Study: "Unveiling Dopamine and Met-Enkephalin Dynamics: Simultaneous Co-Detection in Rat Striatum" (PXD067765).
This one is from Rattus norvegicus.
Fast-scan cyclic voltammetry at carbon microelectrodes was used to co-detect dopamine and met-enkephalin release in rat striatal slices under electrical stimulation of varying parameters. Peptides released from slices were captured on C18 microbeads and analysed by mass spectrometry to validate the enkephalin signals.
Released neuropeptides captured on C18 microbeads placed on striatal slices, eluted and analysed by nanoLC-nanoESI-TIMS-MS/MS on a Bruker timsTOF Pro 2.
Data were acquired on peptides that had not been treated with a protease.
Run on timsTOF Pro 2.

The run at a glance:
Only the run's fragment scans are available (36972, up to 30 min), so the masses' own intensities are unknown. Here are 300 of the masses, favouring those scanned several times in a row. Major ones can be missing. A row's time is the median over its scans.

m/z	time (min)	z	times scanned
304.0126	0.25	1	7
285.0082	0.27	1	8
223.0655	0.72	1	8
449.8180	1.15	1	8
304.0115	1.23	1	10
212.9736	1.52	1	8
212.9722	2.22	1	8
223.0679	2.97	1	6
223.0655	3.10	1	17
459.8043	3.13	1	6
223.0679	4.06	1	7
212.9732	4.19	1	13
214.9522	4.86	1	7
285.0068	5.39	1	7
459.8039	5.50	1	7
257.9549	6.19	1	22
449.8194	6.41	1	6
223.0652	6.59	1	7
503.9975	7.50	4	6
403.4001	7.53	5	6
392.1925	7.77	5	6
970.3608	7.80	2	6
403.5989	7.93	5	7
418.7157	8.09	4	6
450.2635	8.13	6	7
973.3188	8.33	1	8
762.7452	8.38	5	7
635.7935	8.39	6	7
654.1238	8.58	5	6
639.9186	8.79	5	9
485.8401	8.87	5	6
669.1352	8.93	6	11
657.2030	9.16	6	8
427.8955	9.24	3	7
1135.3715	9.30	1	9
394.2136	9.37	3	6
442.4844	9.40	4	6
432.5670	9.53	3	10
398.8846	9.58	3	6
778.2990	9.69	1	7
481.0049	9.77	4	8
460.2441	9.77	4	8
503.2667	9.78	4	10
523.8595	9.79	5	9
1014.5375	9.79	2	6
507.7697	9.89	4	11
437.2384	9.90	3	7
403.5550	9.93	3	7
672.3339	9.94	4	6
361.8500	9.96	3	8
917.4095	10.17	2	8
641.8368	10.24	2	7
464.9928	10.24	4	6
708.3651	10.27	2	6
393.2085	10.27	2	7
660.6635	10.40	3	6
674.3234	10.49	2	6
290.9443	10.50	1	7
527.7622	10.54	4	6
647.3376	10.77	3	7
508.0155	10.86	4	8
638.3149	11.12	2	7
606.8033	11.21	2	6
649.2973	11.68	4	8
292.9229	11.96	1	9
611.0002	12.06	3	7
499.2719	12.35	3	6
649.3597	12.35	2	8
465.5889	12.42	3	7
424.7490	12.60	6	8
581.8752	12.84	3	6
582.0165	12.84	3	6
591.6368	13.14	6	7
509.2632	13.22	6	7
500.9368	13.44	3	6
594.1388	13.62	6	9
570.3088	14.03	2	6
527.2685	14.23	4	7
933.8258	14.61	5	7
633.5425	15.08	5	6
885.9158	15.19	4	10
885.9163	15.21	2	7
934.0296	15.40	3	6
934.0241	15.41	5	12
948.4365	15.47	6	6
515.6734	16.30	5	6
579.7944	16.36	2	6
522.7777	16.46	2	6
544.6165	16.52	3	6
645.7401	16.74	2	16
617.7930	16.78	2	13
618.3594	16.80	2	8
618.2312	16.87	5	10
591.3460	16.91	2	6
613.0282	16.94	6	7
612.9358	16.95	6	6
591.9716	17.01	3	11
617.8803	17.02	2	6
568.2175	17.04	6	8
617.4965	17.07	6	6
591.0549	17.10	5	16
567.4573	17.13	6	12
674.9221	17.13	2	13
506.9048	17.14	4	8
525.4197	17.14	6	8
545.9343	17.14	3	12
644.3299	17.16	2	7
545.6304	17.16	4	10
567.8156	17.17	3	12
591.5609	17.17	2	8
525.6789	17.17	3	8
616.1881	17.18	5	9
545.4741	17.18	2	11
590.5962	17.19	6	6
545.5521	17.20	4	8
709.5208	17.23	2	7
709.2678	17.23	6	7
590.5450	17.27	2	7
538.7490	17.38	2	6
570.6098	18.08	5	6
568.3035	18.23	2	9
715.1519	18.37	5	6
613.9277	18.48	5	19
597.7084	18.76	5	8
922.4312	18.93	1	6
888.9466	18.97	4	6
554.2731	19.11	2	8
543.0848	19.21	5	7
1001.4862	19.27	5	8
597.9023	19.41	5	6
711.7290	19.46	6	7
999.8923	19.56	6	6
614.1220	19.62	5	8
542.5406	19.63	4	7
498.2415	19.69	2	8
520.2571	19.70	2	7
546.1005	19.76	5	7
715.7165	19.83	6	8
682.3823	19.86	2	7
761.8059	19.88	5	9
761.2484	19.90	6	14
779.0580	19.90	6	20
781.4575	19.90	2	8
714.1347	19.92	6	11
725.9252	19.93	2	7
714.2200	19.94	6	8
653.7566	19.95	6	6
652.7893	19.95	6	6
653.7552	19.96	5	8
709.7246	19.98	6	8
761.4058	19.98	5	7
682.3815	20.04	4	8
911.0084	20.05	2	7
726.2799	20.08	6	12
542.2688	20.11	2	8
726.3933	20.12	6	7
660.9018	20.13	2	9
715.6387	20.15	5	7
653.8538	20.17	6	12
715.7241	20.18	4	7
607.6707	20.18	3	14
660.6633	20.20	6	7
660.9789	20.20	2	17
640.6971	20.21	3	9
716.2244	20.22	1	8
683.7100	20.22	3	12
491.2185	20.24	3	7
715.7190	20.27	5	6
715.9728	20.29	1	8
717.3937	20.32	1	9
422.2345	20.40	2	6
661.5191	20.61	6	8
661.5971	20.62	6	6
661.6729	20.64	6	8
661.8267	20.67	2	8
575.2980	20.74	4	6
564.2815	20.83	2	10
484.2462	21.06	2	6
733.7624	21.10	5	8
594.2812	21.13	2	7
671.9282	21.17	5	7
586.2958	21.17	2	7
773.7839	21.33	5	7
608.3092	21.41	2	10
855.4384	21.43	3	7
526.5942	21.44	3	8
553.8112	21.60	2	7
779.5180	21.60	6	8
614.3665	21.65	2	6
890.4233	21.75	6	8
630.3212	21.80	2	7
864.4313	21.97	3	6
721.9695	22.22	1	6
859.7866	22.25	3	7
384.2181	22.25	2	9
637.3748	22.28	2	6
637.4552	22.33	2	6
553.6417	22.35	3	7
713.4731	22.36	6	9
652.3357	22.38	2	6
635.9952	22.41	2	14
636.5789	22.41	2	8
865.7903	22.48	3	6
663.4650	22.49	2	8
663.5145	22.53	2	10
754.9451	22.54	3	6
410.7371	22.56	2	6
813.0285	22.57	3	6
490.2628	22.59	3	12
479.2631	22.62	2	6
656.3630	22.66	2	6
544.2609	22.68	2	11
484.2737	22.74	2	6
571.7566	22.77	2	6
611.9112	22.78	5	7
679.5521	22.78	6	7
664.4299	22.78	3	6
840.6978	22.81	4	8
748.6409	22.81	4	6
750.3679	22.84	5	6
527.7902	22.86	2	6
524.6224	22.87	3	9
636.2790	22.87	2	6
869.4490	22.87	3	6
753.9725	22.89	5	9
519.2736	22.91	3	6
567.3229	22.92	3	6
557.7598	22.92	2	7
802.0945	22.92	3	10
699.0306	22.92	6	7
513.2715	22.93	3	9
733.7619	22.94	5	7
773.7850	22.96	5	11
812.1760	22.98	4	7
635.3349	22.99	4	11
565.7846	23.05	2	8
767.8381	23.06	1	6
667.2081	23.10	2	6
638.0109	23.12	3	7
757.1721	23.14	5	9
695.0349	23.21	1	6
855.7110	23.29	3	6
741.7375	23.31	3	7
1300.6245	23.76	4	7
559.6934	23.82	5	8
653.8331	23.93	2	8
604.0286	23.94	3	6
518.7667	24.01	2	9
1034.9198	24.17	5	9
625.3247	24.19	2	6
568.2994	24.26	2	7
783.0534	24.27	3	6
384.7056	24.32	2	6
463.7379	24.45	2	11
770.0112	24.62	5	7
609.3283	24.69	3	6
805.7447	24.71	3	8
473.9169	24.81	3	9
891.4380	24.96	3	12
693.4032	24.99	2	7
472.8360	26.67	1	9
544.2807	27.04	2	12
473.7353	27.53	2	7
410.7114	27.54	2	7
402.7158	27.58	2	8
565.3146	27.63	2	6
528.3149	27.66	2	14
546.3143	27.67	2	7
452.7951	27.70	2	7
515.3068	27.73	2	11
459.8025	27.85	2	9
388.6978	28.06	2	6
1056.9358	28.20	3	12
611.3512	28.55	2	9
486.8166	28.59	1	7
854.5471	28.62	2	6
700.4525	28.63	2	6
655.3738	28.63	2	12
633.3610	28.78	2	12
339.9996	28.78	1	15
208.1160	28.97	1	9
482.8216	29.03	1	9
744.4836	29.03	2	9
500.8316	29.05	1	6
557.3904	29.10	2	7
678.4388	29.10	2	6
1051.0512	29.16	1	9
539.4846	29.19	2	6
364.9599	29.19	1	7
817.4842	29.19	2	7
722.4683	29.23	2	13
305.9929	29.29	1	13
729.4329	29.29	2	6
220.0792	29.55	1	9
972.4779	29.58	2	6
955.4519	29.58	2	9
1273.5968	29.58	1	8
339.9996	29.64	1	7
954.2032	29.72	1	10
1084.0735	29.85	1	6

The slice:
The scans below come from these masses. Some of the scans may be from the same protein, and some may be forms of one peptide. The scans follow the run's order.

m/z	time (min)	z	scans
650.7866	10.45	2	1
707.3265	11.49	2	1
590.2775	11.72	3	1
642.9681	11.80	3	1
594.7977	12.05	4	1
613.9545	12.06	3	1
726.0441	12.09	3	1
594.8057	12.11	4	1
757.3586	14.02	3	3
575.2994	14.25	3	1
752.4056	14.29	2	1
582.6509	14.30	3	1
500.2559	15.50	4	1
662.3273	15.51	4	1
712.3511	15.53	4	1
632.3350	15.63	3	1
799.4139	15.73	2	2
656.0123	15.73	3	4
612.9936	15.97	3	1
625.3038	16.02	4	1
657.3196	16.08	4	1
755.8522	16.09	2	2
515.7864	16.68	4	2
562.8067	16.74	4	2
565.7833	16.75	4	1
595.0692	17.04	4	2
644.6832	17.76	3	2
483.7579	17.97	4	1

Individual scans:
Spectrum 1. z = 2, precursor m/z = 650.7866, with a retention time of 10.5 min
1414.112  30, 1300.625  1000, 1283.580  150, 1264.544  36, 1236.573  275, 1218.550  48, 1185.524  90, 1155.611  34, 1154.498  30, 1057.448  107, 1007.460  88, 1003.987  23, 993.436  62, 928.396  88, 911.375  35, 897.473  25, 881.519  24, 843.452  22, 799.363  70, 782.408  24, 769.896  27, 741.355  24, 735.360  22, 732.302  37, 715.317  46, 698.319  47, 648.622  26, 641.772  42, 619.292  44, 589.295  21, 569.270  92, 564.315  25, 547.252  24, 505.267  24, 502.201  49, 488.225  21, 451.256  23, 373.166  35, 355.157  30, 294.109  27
Interpretation: DKEETEFKM(ox)Q
Probability: 99%
Protein: Microtubule-associated protein 2 (Map2, P15146)
What each peak is:
294.11 → y_2
569.27 → y_4
698.32 → y_5
799.36 → y_6
928.40 → y_7
1057.45 → y_8
1185.52 → y_9
373.17 → b_3
502.20 → b_4
732.30 → b_6
1007.46 → b_8
1154.50 → b_9
505.27 → y_4-CH4SO
735.36 → y_6-CH4SO
911.38 → y_7-NH3
993.44 → y_8-CH4SO
355.16 → b_3-H2O
641.77 → prec-H2O(2+)
488.23 → KEET internal

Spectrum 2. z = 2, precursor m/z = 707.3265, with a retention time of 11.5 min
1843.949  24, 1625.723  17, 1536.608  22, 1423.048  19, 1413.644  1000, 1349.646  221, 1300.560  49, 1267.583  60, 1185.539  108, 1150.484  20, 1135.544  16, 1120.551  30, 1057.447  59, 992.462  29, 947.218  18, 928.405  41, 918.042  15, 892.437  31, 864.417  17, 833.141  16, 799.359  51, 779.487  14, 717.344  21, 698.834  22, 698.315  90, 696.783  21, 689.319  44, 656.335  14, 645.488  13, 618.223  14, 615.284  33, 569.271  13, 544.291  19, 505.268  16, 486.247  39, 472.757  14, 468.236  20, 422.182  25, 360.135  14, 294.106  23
Compared with scan 1, the neutral mass is about 113.08 Da heavier. Shared peaks include that scan's y_2, y_4, y_5, y_6, y_7, y_8 and y_9. Shifted by that mass: that scan's b_3 to 486.25 (b_4 here), b_8 to 1120.55 (b_9 here), b_9 to 1267.58 (b_10 here).
Interpretation: LDKEETEFKM(ox)Q
Probability: 99%
Protein: Microtubule-associated protein 2 (Map2, P15146)
What each peak is:
294.11 → y_2
569.27 → y_4
698.32 → y_5
799.36 → y_6
928.41 → y_7
1057.45 → y_8
1185.54 → y_9
1300.56 → y_10
486.25 → b_4
992.46 → b_8
1120.55 → b_9
1267.58 → b_10
505.27 → y_4-CH4SO
864.42 → y_7-CH4SO
468.24 → b_4-H2O
1413.64 → prec
360.14 → EET internal

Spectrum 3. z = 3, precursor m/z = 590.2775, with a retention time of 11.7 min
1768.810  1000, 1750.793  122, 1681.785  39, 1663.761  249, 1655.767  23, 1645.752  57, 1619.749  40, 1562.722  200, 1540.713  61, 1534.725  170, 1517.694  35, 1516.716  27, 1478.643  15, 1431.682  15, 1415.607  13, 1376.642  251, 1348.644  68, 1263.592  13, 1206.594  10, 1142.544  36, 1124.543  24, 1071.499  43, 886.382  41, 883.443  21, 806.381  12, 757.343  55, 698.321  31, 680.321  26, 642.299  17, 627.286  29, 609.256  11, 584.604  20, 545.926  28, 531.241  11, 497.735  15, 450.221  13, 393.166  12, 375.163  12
Interpretation: (ac)-ADERKDEGKAPHWTS
Probability: 99%
Protein: Microtubule-associated protein 2 (Map2, P15146)
What each peak is:
393.17 → y_3
627.29 → y_5
698.32 → y_6
883.44 → y_8
1540.71 → y_13
1655.77 → y_14
757.34 → b_6
886.38 → b_7
1071.50 → b_9
1142.54 → b_10
1376.64 → b_12
1562.72 → b_13
1663.76 → b_14
375.16 → y_3-H2O
680.32 → y_6-H2O
497.74 → y_9-H2O(2+)
1124.54 → b_10-H2O
1645.75 → b_14-H2O
1348.64 → a_12
1534.73 → a_13
584.60 → prec-NH3(3+)
1768.81 → prec

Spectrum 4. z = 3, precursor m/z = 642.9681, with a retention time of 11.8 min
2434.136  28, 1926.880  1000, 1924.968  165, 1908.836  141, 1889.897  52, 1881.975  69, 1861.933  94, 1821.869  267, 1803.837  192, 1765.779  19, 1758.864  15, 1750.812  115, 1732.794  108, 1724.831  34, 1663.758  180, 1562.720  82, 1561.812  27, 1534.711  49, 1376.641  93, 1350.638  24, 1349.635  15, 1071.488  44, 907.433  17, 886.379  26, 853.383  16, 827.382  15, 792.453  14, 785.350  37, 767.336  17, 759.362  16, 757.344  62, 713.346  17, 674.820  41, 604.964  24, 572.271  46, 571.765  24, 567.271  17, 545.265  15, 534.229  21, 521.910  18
Against scan 3, the neutral mass is about 158.07 Da heavier. The peaks in common include scan 3's b_6, b_7, b_9, b_12, b_13 and b_14. Shifted by that mass: that scan's y_5 to 785.35 (y_7 here).
Interpretation: (ac)-ADERKDEGKAPHWTSAS
Probability: 99%
Protein: Microtubule-associated protein 2 (Map2, P15146)
What each peak is:
785.35 → y_7
907.43 → y_16(2+)
757.34 → b_6
886.38 → b_7
1071.49 → b_9
571.77 → b_10(2+)
1376.64 → b_12
1562.72 → b_13
1663.76 → b_14
1750.81 → b_15
1821.87 → b_16
767.34 → y_7-H2O
1732.79 → b_15-H2O
1803.84 → b_16-H2O
1534.71 → a_13
1926.88 → prec

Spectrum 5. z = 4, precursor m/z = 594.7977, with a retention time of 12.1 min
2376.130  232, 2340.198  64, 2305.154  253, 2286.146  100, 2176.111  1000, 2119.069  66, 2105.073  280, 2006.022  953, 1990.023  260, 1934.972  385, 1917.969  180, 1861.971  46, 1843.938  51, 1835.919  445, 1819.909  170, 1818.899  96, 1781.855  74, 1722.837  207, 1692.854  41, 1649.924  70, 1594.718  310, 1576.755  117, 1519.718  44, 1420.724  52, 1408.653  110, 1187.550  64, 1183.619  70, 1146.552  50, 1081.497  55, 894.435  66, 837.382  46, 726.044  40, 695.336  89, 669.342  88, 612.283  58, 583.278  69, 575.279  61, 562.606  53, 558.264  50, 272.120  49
Interpretation: AEAVAVLKGEQEKEAQHKDQPA
Probability: 99%
Protein: Microtubule-associated protein 2 (Map2, P15146)
What each peak is:
695.34 → y_6
894.44 → y_8
1408.65 → y_12
1594.72 → y_14
1722.84 → y_15
1835.92 → y_16
1934.97 → y_17
2006.02 → y_18
669.34 → y_18(3+)
2105.07 → y_19
2176.11 → y_20
726.04 → y_20(3+)
2305.15 → y_21
272.12 → b_3
1818.90 → b_17
1519.72 → y_13-H2O
1576.76 → y_14-H2O
1917.97 → y_17-NH3
1819.91 → b_17 13C

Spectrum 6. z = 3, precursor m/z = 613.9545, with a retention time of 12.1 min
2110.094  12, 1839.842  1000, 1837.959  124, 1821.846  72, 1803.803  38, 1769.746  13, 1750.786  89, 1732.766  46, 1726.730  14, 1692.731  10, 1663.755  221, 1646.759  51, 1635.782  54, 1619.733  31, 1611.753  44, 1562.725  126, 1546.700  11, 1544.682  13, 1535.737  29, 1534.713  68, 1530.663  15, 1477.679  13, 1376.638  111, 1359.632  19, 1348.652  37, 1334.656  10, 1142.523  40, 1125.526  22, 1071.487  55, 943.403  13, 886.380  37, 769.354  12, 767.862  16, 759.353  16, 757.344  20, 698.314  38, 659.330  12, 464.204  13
Against scan 3, this peptide measures about 71.03 Da heavier. Recurring here: that scan's b_6, b_7, b_9, b_10, b_12, b_13 and b_14. Moved by the same mass: scan 3's y_3 to 464.20 (y_4 here), y_5 to 698.31 (y_6 here), y_6 to 769.35 (y_7 here), y_13 to 1611.75 (y_14 here).
Interpretation: (ac)-ADERKDEGKAPHWTSA
Probability: 99%
Protein: Microtubule-associated protein 2 (Map2, P15146)
What each peak is:
464.20 → y_4
698.31 → y_6
769.35 → y_7
1611.75 → y_14
757.34 → b_6
886.38 → b_7
943.40 → b_8
1071.49 → b_9
1142.52 → b_10
1376.64 → b_12
1562.73 → b_13
1663.76 → b_14
1750.79 → b_15
1125.53 → b_10-NH3
1359.63 → b_12-NH3
1544.68 → b_13-H2O
1646.76 → b_14-NH3
1732.77 → b_15-H2O
1348.65 → a_12
1534.71 → a_13
1635.78 → a_14
1839.84 → prec
1535.74 → a_13 13C

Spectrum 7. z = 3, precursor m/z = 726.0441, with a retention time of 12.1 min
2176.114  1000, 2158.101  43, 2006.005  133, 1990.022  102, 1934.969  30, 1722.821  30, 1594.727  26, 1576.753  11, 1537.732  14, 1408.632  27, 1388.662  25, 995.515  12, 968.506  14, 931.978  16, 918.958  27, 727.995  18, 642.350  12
Against scan 5, this peptide measures about 200.05 Da lighter. Shared peaks include scan 5's y_14, y_15, y_17 and y_18.
Interpretation: AVAVLKGEQEKEAQHKDQPA
Probability: 90%
Protein: Microtubule-associated protein 2 (Map2, P15146)
What each peak is:
1537.73 → y_13
1594.73 → y_14
1722.82 → y_15
1934.97 → y_17
2006.01 → y_18
1990.02 → b_18
995.52 → b_18(2+)
2176.11 → prec

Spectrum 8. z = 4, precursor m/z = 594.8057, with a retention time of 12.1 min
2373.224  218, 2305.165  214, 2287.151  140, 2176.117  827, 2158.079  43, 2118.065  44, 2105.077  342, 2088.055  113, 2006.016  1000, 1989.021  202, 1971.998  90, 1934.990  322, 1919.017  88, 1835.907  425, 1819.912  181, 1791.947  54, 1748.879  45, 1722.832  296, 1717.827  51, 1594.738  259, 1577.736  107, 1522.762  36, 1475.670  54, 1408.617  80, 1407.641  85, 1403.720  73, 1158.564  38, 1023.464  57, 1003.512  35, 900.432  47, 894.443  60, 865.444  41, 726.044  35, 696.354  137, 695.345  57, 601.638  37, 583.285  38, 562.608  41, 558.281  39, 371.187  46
The same precursor as scan 5 and at about the same time. The peaks in common include that scan's y_15, y_16, y_17, y_18, y_19, y_20, y_20(3+) and y_21.
Interpretation: AEAVAVLKGEQEKEAQHKDQPA
Probability: 99%
Protein: Microtubule-associated protein 2 (Map2, P15146)
What each peak is:
558.28 → y_5
695.35 → y_6
894.44 → y_8
1023.46 → y_9
1594.74 → y_14
1722.83 → y_15
1835.91 → y_16
1934.99 → y_17
2006.02 → y_18
1003.51 → y_18(2+)
2105.08 → y_19
2176.12 → y_20
726.04 → y_20(3+)
2305.17 → y_21
371.19 → b_4
2287.15 → b_21
2088.06 → y_19-NH3
2158.08 → y_20-H2O

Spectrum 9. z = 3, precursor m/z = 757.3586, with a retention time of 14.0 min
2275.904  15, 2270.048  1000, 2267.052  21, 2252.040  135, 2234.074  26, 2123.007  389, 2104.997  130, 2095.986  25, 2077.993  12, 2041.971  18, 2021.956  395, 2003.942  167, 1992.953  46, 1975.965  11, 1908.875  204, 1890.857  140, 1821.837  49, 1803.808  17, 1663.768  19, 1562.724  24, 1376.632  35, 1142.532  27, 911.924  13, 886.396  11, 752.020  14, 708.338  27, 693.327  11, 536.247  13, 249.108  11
Relative to scan 4, the neutral mass is about 343.17 Da heavier. The peaks in common include scan 4's b_7, b_12, b_13, b_14 and b_16.
Interpretation: (ac)-ADERKDEGKAPHWTSASLTE
Probability: 99%
Protein: Microtubule-associated protein 2 (Map2, P15146)
What each peak is:
249.11 → y_2
708.34 → y_7
2041.97 → y_18
886.40 → b_7
536.25 → b_9(2+)
1142.53 → b_10
1376.63 → b_12
1562.72 → b_13
1663.77 → b_14
1821.84 → b_16
1908.88 → b_17
2021.96 → b_18
2123.01 → b_19
1803.81 → b_16-H2O
1890.86 → b_17-H2O
2003.94 → b_18-H2O
2105.00 → b_19-H2O
2270.05 → prec

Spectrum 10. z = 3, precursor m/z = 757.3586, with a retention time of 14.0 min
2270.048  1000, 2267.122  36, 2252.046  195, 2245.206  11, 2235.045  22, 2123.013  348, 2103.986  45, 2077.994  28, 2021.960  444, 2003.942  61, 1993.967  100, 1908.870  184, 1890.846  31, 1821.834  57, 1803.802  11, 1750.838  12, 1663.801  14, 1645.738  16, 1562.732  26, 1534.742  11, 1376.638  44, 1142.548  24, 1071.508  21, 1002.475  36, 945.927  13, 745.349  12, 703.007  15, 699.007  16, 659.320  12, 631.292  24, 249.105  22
The same precursor as scan 9 and at about the same time. The peaks in common include scan 9's b_12, b_13, b_14, b_16, b_17, b_18, b_19 and y_2.
Interpretation: (ac)-ADERKDEGKAPHWTSASLTE
Probability: 99%
Protein: Microtubule-associated protein 2 (Map2, P15146)
What each peak is:
249.11 → y_2
1071.51 → b_9
1142.55 → b_10
1376.64 → b_12
1562.73 → b_13
1663.80 → b_14
1750.84 → b_15
1821.83 → b_16
1908.87 → b_17
2021.96 → b_18
2123.01 → b_19
1645.74 → b_14-H2O
1803.80 → b_16-H2O
1890.85 → b_17-H2O
945.93 → b_17-H2O(2+)
2003.94 → b_18-H2O
1002.48 → b_18-H2O(2+)
1534.74 → a_13
1993.97 → a_18
2270.05 → prec

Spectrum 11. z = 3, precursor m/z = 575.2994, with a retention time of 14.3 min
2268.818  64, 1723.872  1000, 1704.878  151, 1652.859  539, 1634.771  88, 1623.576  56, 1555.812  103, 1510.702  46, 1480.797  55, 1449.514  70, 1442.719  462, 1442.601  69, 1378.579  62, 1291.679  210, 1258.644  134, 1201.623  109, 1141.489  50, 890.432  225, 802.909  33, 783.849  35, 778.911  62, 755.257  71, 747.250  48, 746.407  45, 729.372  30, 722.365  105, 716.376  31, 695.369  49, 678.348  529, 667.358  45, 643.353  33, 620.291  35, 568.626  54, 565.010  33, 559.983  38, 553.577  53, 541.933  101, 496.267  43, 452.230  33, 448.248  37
Interpretation: APISPGPLTPM(ox)REKDV
Probability: 99%
Protein: Microtubule-associated protein 2 (Map2, P15146)
What each peak is:
890.43 → y_7
1201.62 → y_10
1258.64 → y_11
678.35 → y_12(2+)
1442.72 → y_13
1555.81 → y_14
1652.86 → y_15
746.41 → b_14(2+)
448.25 → b_5-H2O

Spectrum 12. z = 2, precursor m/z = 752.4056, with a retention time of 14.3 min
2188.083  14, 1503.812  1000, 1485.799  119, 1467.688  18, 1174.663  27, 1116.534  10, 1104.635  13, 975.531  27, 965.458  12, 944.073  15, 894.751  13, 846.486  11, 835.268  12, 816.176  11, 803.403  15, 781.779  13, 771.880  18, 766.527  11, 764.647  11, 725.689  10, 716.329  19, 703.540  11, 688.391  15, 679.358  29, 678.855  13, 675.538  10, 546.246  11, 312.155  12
Interpretation: ETVAKEEESLKLK
Probability: 90%
Protein: Microtubule-associated protein 2 (Map2, P15146)
What each peak is:
846.49 → y_7
975.53 → y_8
1174.66 → y_10
1116.53 → b_10
679.36 → b_12(2+)
312.16 → b_3-H2O
1503.81 → prec

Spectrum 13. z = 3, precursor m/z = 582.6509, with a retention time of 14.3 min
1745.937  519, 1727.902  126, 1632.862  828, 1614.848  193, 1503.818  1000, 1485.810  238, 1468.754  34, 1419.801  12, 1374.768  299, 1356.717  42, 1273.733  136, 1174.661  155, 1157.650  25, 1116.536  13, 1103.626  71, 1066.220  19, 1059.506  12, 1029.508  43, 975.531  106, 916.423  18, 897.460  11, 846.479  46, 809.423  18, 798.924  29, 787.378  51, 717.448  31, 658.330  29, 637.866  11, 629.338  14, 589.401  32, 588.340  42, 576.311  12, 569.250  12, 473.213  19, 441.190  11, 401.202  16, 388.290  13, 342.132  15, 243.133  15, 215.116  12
Interpretation: IEETVAKEEESLKLK
Probability: 99%
Protein: Microtubule-associated protein 2 (Map2, P15146)
What each peak is:
388.29 → y_3
717.45 → y_6
975.53 → y_8
1103.63 → y_9
1174.66 → y_10
1273.73 → y_11
1374.77 → y_12
1503.82 → y_13
1632.86 → y_14
243.13 → b_2
1029.51 → b_9
1485.81 → y_13-H2O
1614.85 → y_14-H2O
1468.75 → b_13-H2O
1745.94 → prec
401.20 → ETVA internal

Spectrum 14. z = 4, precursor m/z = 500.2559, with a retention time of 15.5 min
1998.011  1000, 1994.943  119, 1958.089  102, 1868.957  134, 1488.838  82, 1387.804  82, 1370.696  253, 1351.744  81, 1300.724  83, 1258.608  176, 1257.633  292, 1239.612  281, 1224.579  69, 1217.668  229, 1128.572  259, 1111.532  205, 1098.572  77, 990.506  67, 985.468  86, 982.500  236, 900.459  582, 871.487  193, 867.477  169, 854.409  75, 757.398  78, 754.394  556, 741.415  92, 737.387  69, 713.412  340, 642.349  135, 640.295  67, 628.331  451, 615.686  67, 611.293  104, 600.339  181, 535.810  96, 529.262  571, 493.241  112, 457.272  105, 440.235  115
Interpretation: REKDVLEDIPRWEGKQ
Probability: 90%
Protein: Microtubule-associated protein 2 (Map2, P15146)
What each peak is:
900.46 → y_7
1128.57 → y_9
1257.63 → y_10
1370.70 → y_11
529.26 → b_4
628.33 → b_5
741.42 → b_6
985.47 → b_8
493.24 → b_8(2+)
1098.57 → b_9
1351.74 → b_11
1111.53 → y_9-NH3
1239.61 → y_10-H2O
611.29 → b_5-NH3
600.34 → a_5
1998.01 → prec
440.24 → PRW internal
754.39 → PRWEGK internal

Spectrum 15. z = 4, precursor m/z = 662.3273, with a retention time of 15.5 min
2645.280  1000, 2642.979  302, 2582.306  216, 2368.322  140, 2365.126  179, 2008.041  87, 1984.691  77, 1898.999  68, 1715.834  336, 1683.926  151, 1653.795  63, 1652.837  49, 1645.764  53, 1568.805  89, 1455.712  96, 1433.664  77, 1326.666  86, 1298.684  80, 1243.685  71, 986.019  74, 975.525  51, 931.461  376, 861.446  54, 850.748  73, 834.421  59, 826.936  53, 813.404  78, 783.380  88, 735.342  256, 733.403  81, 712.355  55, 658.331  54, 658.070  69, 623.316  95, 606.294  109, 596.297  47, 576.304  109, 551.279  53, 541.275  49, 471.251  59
Interpretation: PLAPKDQKDWFIEM(ox)PVESKKDE
Probability: 90%
Protein: Microtubule-associated protein 2 (Map2, P15146)
What each peak is:
606.29 → y_5
735.34 → y_6
834.42 → y_7
931.46 → y_8
1653.80 → y_13
2365.13 → y_19
1326.67 → b_11
1568.81 → b_13
1715.83 → b_14
733.40 → b_7-NH3
861.45 → b_8-NH3
975.53 → b_9-H2O
1298.68 → a_11
658.07 → prec-NH3(4+)
712.36 → PKDQKD internal
658.33 → prec-NH3(4+) 13C

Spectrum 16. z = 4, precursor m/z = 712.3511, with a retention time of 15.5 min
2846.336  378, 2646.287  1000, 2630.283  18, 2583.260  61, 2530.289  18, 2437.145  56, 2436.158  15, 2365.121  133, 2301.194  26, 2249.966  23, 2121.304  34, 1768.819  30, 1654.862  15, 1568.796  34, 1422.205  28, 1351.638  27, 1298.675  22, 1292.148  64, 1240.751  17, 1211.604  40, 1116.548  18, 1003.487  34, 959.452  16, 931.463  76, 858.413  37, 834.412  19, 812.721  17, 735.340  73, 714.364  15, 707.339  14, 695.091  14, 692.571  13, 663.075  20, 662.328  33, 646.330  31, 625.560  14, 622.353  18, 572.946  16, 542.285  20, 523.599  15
Compared with scan 15, the neutral mass is about 200.10 Da heavier. Shared peaks include that scan's y_6, y_7, y_8 and y_19.
Interpretation: AEPLAPKDQKDWFIEM(ox)PVESKKDE
Probability: 90%
Protein: Microtubule-associated protein 2 (Map2, P15146)
What each peak is:
735.34 → y_6
834.41 → y_7
931.46 → y_8
2365.12 → y_19
2436.16 → y_20
812.72 → y_20(3+)
2646.29 → y_22
662.33 → y_22(4+)
2846.34 → prec
622.35 → PLAPKD internal

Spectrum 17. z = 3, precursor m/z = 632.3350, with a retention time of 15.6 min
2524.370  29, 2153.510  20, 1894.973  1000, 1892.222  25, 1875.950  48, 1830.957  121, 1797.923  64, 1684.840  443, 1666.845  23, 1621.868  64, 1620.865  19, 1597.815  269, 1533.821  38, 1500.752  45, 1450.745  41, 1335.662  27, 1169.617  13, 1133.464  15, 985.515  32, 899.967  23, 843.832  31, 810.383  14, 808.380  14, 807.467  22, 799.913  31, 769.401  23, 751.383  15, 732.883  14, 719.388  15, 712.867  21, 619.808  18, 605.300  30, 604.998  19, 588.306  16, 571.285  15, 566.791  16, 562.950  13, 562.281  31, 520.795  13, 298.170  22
Interpretation: PISPGPLTPM(ox)REKDVLE
Probability: 90%
Protein: Microtubule-associated protein 2 (Map2, P15146)
What each peak is:
566.79 → y_9(2+)
1500.75 → y_13
1597.82 → y_14
1684.84 → y_15
562.28 → y_15(3+)
1797.92 → y_16
298.17 → b_3
1169.62 → y_10-CH4SO
1533.82 → y_14-CH4SO
1666.85 → y_15-H2O
1894.97 → prec

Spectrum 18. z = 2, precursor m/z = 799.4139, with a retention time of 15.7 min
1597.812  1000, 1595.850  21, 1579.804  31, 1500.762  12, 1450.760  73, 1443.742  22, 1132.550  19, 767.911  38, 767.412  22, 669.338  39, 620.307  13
Interpretation: PGPLTPM(ox)REKDVLE
Probability: 90%
Protein: Microtubule-associated protein 2 (Map2, P15146)
What each peak is:
1132.55 → y_9
1443.74 → y_12
1500.76 → y_13
669.34 → b_12(2+)
1450.76 → b_13
767.41 → prec-CH4SO(2+)
1597.81 → prec
767.91 → prec-CH4SO(2+) 13C

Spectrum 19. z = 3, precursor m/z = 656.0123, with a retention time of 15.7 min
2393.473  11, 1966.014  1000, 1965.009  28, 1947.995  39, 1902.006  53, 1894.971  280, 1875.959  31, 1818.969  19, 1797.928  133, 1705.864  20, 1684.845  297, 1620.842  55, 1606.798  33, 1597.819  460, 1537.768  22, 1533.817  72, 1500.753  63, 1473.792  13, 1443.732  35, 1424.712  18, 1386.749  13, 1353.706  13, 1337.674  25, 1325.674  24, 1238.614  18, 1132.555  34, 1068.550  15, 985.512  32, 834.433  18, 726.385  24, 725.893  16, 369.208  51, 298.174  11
Against scan 17, this peptide measures about 71.03 Da heavier. Shared peaks include that scan's y_13, y_14, y_15 and y_16. Shifted by that mass: scan 17's b_3 to 369.21 (b_4 here).
Interpretation: APISPGPLTPM(ox)REKDVLE
Probability: 98%
Protein: Microtubule-associated protein 2 (Map2, P15146)
What each peak is:
1132.56 → y_9
1443.73 → y_12
1500.75 → y_13
1597.82 → y_14
1684.85 → y_15
1797.93 → y_16
1894.97 → y_17
369.21 → b_4
1606.80 → b_15
1705.86 → b_16
1818.97 → b_17
1068.55 → y_9-CH4SO
1533.82 → y_14-CH4SO
1620.84 → y_15-CH4SO
834.43 → y_15-NH3(2+)
1473.79 → b_14-H2O
1966.01 → prec
298.17 → PIS internal

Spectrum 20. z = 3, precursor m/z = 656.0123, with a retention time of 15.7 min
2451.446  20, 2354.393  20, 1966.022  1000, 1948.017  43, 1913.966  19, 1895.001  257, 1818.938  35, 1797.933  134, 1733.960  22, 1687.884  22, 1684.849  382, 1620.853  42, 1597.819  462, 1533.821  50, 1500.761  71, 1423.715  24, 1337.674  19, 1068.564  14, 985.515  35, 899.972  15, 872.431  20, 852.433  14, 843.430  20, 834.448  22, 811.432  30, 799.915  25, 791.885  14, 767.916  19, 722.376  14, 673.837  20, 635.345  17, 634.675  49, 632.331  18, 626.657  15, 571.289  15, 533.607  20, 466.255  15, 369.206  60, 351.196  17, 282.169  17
The same precursor as scan 19 and at about the same time. The peaks in common include that scan's b_4, b_17, y_13, y_14, y_15, y_16 and y_17.
Interpretation: APISPGPLTPM(ox)REKDVLE
Probability: 98%
Protein: Microtubule-associated protein 2 (Map2, P15146)
What each peak is:
673.84 → y_11(2+)
722.38 → y_12(2+)
1500.76 → y_13
1597.82 → y_14
1684.85 → y_15
1797.93 → y_16
1895.00 → y_17
632.33 → y_17(3+)
282.17 → b_3
369.21 → b_4
466.26 → b_5
834.45 → b_9
1818.94 → b_17
1068.56 → y_9-CH4SO
1533.82 → y_14-CH4SO
1620.85 → y_15-CH4SO
351.20 → b_4-H2O
1687.88 → b_16-H2O
634.68 → prec-CH4SO(3+)
1966.02 → prec

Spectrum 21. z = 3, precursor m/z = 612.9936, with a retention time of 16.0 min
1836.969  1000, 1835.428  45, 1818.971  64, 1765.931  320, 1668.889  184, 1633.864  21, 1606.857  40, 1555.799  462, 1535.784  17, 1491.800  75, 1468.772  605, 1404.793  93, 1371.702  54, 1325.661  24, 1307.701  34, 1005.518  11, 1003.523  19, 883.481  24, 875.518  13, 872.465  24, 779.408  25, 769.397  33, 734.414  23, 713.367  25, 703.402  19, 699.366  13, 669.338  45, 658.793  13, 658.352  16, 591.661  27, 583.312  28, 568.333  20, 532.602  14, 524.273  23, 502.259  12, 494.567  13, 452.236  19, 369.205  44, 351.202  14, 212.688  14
Against scan 11, the neutral mass is about 113.08 Da heavier. Moved by the same mass: that scan's y_7 to 1003.52 (y_8 here), y_11 to 1371.70 (y_12 here), y_13 to 1555.80 (y_14 here), y_14 to 1668.89 (y_15 here), y_15 to 1765.93 (y_16 here).
Interpretation: APISPGPLTPM(ox)REKDVL
Probability: 99%
Protein: Microtubule-associated protein 2 (Map2, P15146)
What each peak is:
1003.52 → y_8
502.26 → y_8(2+)
1371.70 → y_12
1468.77 → y_13
1555.80 → y_14
1668.89 → y_15
1765.93 → y_16
883.48 → y_16(2+)
369.21 → b_4
1491.80 → b_14
1606.86 → b_15
1404.79 → y_13-CH4SO
769.40 → y_14-H2O(2+)
351.20 → b_4-H2O
591.66 → prec-CH4SO(3+)
1836.97 → prec

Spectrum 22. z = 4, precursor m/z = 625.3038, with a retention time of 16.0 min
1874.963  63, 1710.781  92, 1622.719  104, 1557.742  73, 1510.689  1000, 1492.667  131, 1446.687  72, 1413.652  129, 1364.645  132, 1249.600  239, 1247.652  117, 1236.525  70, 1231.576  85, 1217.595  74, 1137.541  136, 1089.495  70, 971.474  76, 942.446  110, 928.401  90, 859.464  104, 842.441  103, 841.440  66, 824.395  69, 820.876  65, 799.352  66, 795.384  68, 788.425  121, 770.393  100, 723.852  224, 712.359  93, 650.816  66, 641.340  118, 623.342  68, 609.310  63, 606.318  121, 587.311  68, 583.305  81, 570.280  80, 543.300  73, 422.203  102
Interpretation: QKLPSSFAEPLDKEETEFKM(ox)Q
Probability: 90%
Protein: Microtubule-associated protein 2 (Map2, P15146)
What each peak is:
422.20 → y_3
799.35 → y_6
928.40 → y_7
1413.65 → y_11
1510.69 → y_12
1710.78 → y_14
788.43 → b_7
859.46 → b_8
1446.69 → y_12-CH4SO
1492.67 → y_12-H2O
1622.72 → y_13-NH3
623.34 → b_6-H2O
841.44 → b_8-H2O
842.44 → b_8-NH3
971.47 → b_9-NH3
609.31 → prec-CH4SO(4+)
1249.60 → prec(2+)
583.31 → PLDKE internal

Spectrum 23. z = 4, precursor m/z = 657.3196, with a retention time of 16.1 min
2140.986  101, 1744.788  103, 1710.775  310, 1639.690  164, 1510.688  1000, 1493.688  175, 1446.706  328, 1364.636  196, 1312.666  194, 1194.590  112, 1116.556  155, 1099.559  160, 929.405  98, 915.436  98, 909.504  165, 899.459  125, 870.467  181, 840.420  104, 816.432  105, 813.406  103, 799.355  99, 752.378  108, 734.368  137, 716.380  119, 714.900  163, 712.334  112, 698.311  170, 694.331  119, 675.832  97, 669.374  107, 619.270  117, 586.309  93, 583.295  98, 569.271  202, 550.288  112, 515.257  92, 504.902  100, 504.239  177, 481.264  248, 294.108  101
Relative to scan 22, this peptide measures about 128.06 Da heavier. Shared peaks include scan 22's y_6, y_12 and y_14.
Interpretation: QQKLPSSFAEPLDKEETEFKM(ox)Q
Probability: 90%
Protein: Microtubule-associated protein 2 (Map2, P15146)
What each peak is:
294.11 → y_2
569.27 → y_4
698.31 → y_5
799.36 → y_6
1510.69 → y_12
504.24 → y_12(3+)
1710.78 → y_14
929.41 → y_15(2+)
1116.56 → b_10
1446.71 → y_12-CH4SO
1493.69 → y_12-NH3
481.26 → b_4-NH3
752.38 → b_7-NH3
899.46 → b_8-NH3
583.30 → PLDKE internal
619.27 → PSSFAE internal
712.33 → PLDKEE internal

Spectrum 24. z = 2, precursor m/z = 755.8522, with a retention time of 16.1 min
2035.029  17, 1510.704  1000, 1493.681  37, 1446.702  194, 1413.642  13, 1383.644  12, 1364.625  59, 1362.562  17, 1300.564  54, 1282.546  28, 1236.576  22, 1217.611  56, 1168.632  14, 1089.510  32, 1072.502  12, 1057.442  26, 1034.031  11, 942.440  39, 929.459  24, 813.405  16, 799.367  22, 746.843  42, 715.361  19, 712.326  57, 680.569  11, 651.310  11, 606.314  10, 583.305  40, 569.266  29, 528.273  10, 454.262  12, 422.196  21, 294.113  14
Relative to scan 2, this peptide measures about 97.05 Da heavier. The peaks in common include scan 2's y_2, y_4, y_6, y_8 and y_10. Shifted by that mass: scan 2's b_4 to 583.31 (b_5 here), b_8 to 1089.51 (b_9 here), b_9 to 1217.61 (b_10 here), b_10 to 1364.63 (b_11 here).
Interpretation: PLDKEETEFKM(ox)Q
Probability: 99%
Protein: Microtubule-associated protein 2 (Map2, P15146)
What each peak is:
294.11 → y_2
422.20 → y_3
569.27 → y_4
799.37 → y_6
1057.44 → y_8
1300.56 → y_10
1413.64 → y_11
454.26 → b_4
583.31 → b_5
712.33 → b_6
813.41 → b_7
942.44 → b_8
1089.51 → b_9
1217.61 → b_10
1364.63 → b_11
1236.58 → y_10-CH4SO
1282.55 → y_10-H2O
1072.50 → b_9-NH3
746.84 → prec-H2O(2+)
1510.70 → prec

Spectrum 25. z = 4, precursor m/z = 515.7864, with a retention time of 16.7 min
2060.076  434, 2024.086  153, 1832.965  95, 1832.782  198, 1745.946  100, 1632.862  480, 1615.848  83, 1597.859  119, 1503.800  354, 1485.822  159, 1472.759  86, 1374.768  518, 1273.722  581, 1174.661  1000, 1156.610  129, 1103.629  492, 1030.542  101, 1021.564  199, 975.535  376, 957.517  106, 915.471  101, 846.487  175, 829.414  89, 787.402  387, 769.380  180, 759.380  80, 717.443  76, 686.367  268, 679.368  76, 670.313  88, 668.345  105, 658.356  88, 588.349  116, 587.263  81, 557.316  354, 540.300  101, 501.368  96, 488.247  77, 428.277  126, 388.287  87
Relative to scan 13, this peptide measures about 314.19 Da heavier. Shared peaks include scan 13's y_6, y_8, y_9, y_10, y_11, y_12, y_13 and y_14. Shifted by that mass: that scan's b_2 to 557.32 (b_5 here).
Interpretation: KVSIEETVAKEEESLKLK
Probability: 99%
Protein: Microtubule-associated protein 2 (Map2, P15146)
What each peak is:
388.29 → y_3
501.37 → y_4
717.44 → y_6
846.49 → y_7
975.54 → y_8
1103.63 → y_9
1174.66 → y_10
1273.72 → y_11
1374.77 → y_12
1503.80 → y_13
1632.86 → y_14
1745.95 → y_15
1832.97 → y_16
428.28 → b_4
557.32 → b_5
686.37 → b_6
787.40 → b_7
957.52 → b_9
1472.76 → b_13
1156.61 → y_10-H2O
679.37 → y_12-NH3(2+)
1485.82 → y_13-H2O
1615.85 → y_14-NH3
540.30 → b_5-NH3
668.35 → b_6-H2O
769.38 → b_7-H2O

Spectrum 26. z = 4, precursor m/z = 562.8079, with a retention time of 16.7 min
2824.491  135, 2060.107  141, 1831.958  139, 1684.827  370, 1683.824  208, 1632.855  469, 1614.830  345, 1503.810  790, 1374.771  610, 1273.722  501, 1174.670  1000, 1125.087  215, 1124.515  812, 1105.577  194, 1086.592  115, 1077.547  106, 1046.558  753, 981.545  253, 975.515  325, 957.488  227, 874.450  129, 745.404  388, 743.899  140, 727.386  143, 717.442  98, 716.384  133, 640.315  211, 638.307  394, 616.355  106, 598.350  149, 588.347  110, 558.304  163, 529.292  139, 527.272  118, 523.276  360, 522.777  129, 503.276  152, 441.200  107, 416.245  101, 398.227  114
Relative to scan 25, this peptide measures about 188.09 Da heavier. Recurring here: that scan's y_6, y_10, y_12, y_13 and y_14. Shifted by that mass: scan 25's b_4 to 616.36 (b_6 here), b_5 to 745.40 (b_7 here), b_6 to 874.45 (b_8 here).
Interpretation: TSKVSIEETVAKEEESLKLK
Probability: 99%
Protein: Microtubule-associated protein 2 (Map2, P15146)
What each peak is:
717.44 → y_6
1174.67 → y_10
1374.77 → y_12
1503.81 → y_13
1632.86 → y_14
2060.11 → y_18
716.38 → y_19(3+)
416.25 → b_4
503.28 → b_5
616.36 → b_6
745.40 → b_7
874.45 → b_8
975.52 → b_9
1273.72 → b_12
1086.59 → y_9-NH3
743.90 → y_13-NH3(2+)
1614.83 → y_14-H2O
398.23 → b_4-H2O
598.35 → b_6-H2O
727.39 → b_7-H2O
957.49 → b_9-H2O
558.30 → prec-H2O(4+)

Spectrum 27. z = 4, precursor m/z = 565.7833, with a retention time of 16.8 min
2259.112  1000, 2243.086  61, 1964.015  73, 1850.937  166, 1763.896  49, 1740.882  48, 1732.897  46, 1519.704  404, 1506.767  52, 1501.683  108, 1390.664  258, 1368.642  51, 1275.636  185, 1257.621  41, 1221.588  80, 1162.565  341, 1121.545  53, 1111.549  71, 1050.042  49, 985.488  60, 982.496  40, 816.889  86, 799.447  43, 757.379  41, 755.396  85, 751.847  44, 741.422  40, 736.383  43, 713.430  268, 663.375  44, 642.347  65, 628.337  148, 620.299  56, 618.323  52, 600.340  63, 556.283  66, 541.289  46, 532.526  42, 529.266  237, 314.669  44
Relative to scan 14, the neutral mass is about 262.11 Da heavier. Recurring here: that scan's b_4, b_5, b_6 and b_8. Moved by the same mass: scan 14's y_7 to 1162.57 (y_9 here), y_9 to 1390.66 (y_11 here).
Interpretation: REKDVLEDIPRWEGKQFD
Probability: 90%
Protein: Microtubule-associated protein 2 (Map2, P15146)
What each peak is:
1162.57 → y_9
1275.64 → y_10
1390.66 → y_11
1519.70 → y_12
816.89 → y_13(2+)
529.27 → b_4
628.34 → b_5
314.67 → b_5(2+)
741.42 → b_6
985.49 → b_8
556.28 → b_13(3+)
1257.62 → y_10-H2O
1501.68 → y_12-H2O
751.85 → y_12-NH3(2+)
600.34 → a_5
713.43 → a_6

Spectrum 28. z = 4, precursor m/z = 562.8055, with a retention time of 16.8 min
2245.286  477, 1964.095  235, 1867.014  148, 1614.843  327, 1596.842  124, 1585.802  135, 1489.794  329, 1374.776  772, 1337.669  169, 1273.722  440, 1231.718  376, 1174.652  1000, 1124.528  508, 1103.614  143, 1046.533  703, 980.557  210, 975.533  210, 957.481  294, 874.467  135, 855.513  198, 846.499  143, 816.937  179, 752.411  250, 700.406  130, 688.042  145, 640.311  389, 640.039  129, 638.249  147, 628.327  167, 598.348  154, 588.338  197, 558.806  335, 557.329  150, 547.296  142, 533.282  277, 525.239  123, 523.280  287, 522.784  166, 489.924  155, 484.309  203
Same precursor as scan 26 and at about the same time. The peaks in common include that scan's b_8, b_9, b_12, y_10 and y_12.
Interpretation: TSKVSIEETVAKEEESLKLK
Probability: 90%
Protein: Microtubule-associated protein 2 (Map2, P15146)
What each peak is:
846.50 → y_7
1103.61 → y_9
1174.65 → y_10
1374.78 → y_12
752.41 → y_13(2+)
816.94 → y_14(2+)
874.47 → b_8
975.53 → b_9
1273.72 → b_12
700.41 → y_6-NH3
1614.84 → y_14-H2O
598.35 → b_6-H2O
957.48 → b_9-H2O
628.33 → b_12-H2O(2+)

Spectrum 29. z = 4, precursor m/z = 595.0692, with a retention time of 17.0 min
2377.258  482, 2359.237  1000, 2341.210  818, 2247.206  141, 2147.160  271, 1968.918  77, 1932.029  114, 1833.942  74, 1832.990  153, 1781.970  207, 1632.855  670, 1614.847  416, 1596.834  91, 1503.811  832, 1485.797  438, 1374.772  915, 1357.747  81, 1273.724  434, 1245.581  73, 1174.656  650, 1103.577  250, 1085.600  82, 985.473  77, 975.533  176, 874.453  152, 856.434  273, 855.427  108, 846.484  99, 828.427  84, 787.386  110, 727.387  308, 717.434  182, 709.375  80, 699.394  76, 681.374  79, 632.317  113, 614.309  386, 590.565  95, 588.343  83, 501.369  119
Against scan 26, this peptide measures about 129.05 Da heavier. Shared peaks include scan 26's y_6, y_10, y_12, y_13 and y_14. Shifted by that mass: that scan's b_5 to 632.32 (b_6 here), b_7 to 874.45 (b_8 here).
Interpretation: ETSKVSIEETVAKEEESLKLK
Probability: 99%
Protein: Microtubule-associated protein 2 (Map2, P15146)
What each peak is:
501.37 → y_4
717.43 → y_6
846.48 → y_7
975.53 → y_8
1174.66 → y_10
1273.72 → y_11
1374.77 → y_12
1503.81 → y_13
1632.86 → y_14
1832.99 → y_16
1932.03 → y_17
2147.16 → y_19
632.32 → b_6
874.45 → b_8
1085.60 → y_9-H2O
1357.75 → y_12-NH3
1485.80 → y_13-H2O
1614.85 → y_14-H2O
614.31 → b_6-H2O
727.39 → b_7-H2O
856.43 → b_8-H2O
985.47 → b_9-H2O
590.57 → prec-H2O(4+)
2377.26 → prec

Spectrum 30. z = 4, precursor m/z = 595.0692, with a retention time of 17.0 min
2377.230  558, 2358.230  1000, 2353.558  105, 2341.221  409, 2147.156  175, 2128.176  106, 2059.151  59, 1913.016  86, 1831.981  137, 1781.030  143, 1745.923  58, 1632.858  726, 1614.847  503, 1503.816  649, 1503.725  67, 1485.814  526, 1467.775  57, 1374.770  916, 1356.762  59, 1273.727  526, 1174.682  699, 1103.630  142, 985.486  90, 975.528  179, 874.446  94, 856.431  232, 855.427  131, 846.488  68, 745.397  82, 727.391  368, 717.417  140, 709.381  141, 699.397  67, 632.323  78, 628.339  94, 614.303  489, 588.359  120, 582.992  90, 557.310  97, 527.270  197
The same precursor as scan 29 and at about the same time. The peaks in common include scan 29's y_7, y_8, y_10, y_11, y_12, y_13, y_14 and y_19.
Interpretation: ETSKVSIEETVAKEEESLKLK
Probability: 99%
Protein: Microtubule-associated protein 2 (Map2, P15146)
What each peak is:
846.49 → y_7
975.53 → y_8
1103.63 → y_9
1174.68 → y_10
1273.73 → y_11
1374.77 → y_12
1503.82 → y_13
1632.86 → y_14
1745.92 → y_15
2147.16 → y_19
632.32 → b_6
745.40 → b_7
874.45 → b_8
1356.76 → y_12-H2O
1485.81 → y_13-H2O
1614.85 → y_14-H2O
527.27 → b_5-H2O
614.30 → b_6-H2O
727.39 → b_7-H2O
856.43 → b_8-H2O
985.49 → b_9-H2O
717.42 → a_7
2377.23 → prec

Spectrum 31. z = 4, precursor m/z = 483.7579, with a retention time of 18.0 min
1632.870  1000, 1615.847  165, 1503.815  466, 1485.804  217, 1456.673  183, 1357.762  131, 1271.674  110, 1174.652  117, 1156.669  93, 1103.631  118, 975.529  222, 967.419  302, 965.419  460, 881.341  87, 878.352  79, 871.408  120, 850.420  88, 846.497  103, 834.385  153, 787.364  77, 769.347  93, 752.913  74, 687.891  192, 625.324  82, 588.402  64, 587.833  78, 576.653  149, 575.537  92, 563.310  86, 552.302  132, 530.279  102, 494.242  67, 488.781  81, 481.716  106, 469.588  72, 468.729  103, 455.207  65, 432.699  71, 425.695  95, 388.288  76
Compared with scan 25, the neutral mass is about 128.11 Da lighter. Shared peaks include that scan's y_3, y_7, y_8, y_9, y_10, y_13 and y_14.
Interpretation: VSIEETVAKEEESLKLK
Probability: 99%
Protein: Microtubule-associated protein 2 (Map2, P15146)
What each peak is:
388.29 → y_3
588.40 → y_5
846.50 → y_7
975.53 → y_8
1103.63 → y_9
1174.65 → y_10
587.83 → y_10(2+)
687.89 → y_12(2+)
1503.82 → y_13
1632.87 → y_14
1357.76 → y_12-NH3
1485.80 → y_13-H2O
1615.85 → y_14-NH3

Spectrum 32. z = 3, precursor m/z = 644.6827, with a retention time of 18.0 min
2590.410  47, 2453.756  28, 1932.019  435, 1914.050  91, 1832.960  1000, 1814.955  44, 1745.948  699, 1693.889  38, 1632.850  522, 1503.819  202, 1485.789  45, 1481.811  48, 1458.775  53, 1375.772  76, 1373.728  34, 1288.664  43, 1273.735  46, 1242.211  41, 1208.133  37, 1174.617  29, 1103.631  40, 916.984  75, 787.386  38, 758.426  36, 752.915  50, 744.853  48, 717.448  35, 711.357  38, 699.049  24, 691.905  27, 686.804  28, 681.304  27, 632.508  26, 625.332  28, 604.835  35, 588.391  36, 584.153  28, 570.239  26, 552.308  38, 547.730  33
Same neutral mass as scan 31, in a different charge state and at about the same time. Recurring here: scan 31's y_5, y_9, y_13 and y_14.
Interpretation: VSIEETVAKEEESLKLK
Probability: 99%
Protein: Microtubule-associated protein 2 (Map2, P15146)
What each peak is:
588.39 → y_5
717.45 → y_6
1103.63 → y_9
552.31 → y_9(2+)
1273.74 → y_11
1503.82 → y_13
1632.85 → y_14
1745.95 → y_15
1832.96 → y_16
916.98 → y_16(2+)
1485.79 → y_13-H2O
1814.96 → y_16-H2O
1932.02 → prec

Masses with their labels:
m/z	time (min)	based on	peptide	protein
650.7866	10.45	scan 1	DKEETEFKM(ox)Q	Map2
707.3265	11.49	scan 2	LDKEETEFKM(ox)Q	Map2
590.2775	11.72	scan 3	(ac)-ADERKDEGKAPHWTS	Map2
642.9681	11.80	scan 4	(ac)-ADERKDEGKAPHWTSAS	Map2
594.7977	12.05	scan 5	AEAVAVLKGEQEKEAQHKDQPA	Map2
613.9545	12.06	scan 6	(ac)-ADERKDEGKAPHWTSA	Map2
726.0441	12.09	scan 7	AVAVLKGEQEKEAQHKDQPA	Map2
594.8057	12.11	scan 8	AEAVAVLKGEQEKEAQHKDQPA	Map2
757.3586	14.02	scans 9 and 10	(ac)-ADERKDEGKAPHWTSASLTE	Map2
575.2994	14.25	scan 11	APISPGPLTPM(ox)REKDV	Map2
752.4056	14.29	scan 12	ETVAKEEESLKLK	Map2
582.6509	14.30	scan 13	IEETVAKEEESLKLK	Map2
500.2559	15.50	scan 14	REKDVLEDIPRWEGKQ	Map2
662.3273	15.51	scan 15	PLAPKDQKDWFIEM(ox)PVESKKDE	Map2
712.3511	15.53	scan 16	AEPLAPKDQKDWFIEM(ox)PVESKKDE	Map2
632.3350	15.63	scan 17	PISPGPLTPM(ox)REKDVLE	Map2
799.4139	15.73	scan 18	PGPLTPM(ox)REKDVLE	Map2
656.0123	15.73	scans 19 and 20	APISPGPLTPM(ox)REKDVLE	Map2
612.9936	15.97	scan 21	APISPGPLTPM(ox)REKDVL	Map2
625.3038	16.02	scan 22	QKLPSSFAEPLDKEETEFKM(ox)Q	Map2
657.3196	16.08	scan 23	QQKLPSSFAEPLDKEETEFKM(ox)Q	Map2
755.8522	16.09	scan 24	PLDKEETEFKM(ox)Q	Map2
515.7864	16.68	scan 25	KVSIEETVAKEEESLKLK	Map2
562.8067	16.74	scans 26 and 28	TSKVSIEETVAKEEESLKLK	Map2
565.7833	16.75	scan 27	REKDVLEDIPRWEGKQFD	Map2
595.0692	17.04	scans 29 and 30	ETSKVSIEETVAKEEESLKLK	Map2
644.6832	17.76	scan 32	VSIEETVAKEEESLKLK	Map2
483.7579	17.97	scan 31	VSIEETVAKEEESLKLK	Map2

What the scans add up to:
- Scans 1, 2, 3, 4, 5, 6, 7, 8, 9, 10, 11, 12, 13, 14, 15, 16, 17, 18, 19, 20, 21, 22, 23, 24, 25, 26, 27, 28, 29, 30, 31 and 32: 26 peptides of Microtubule-associated protein 2 (Map2, P15146). These scans cover residues 2-21, 100-121, 164-185, 254-277, 282-310 and 444-464 of its 1861 residues.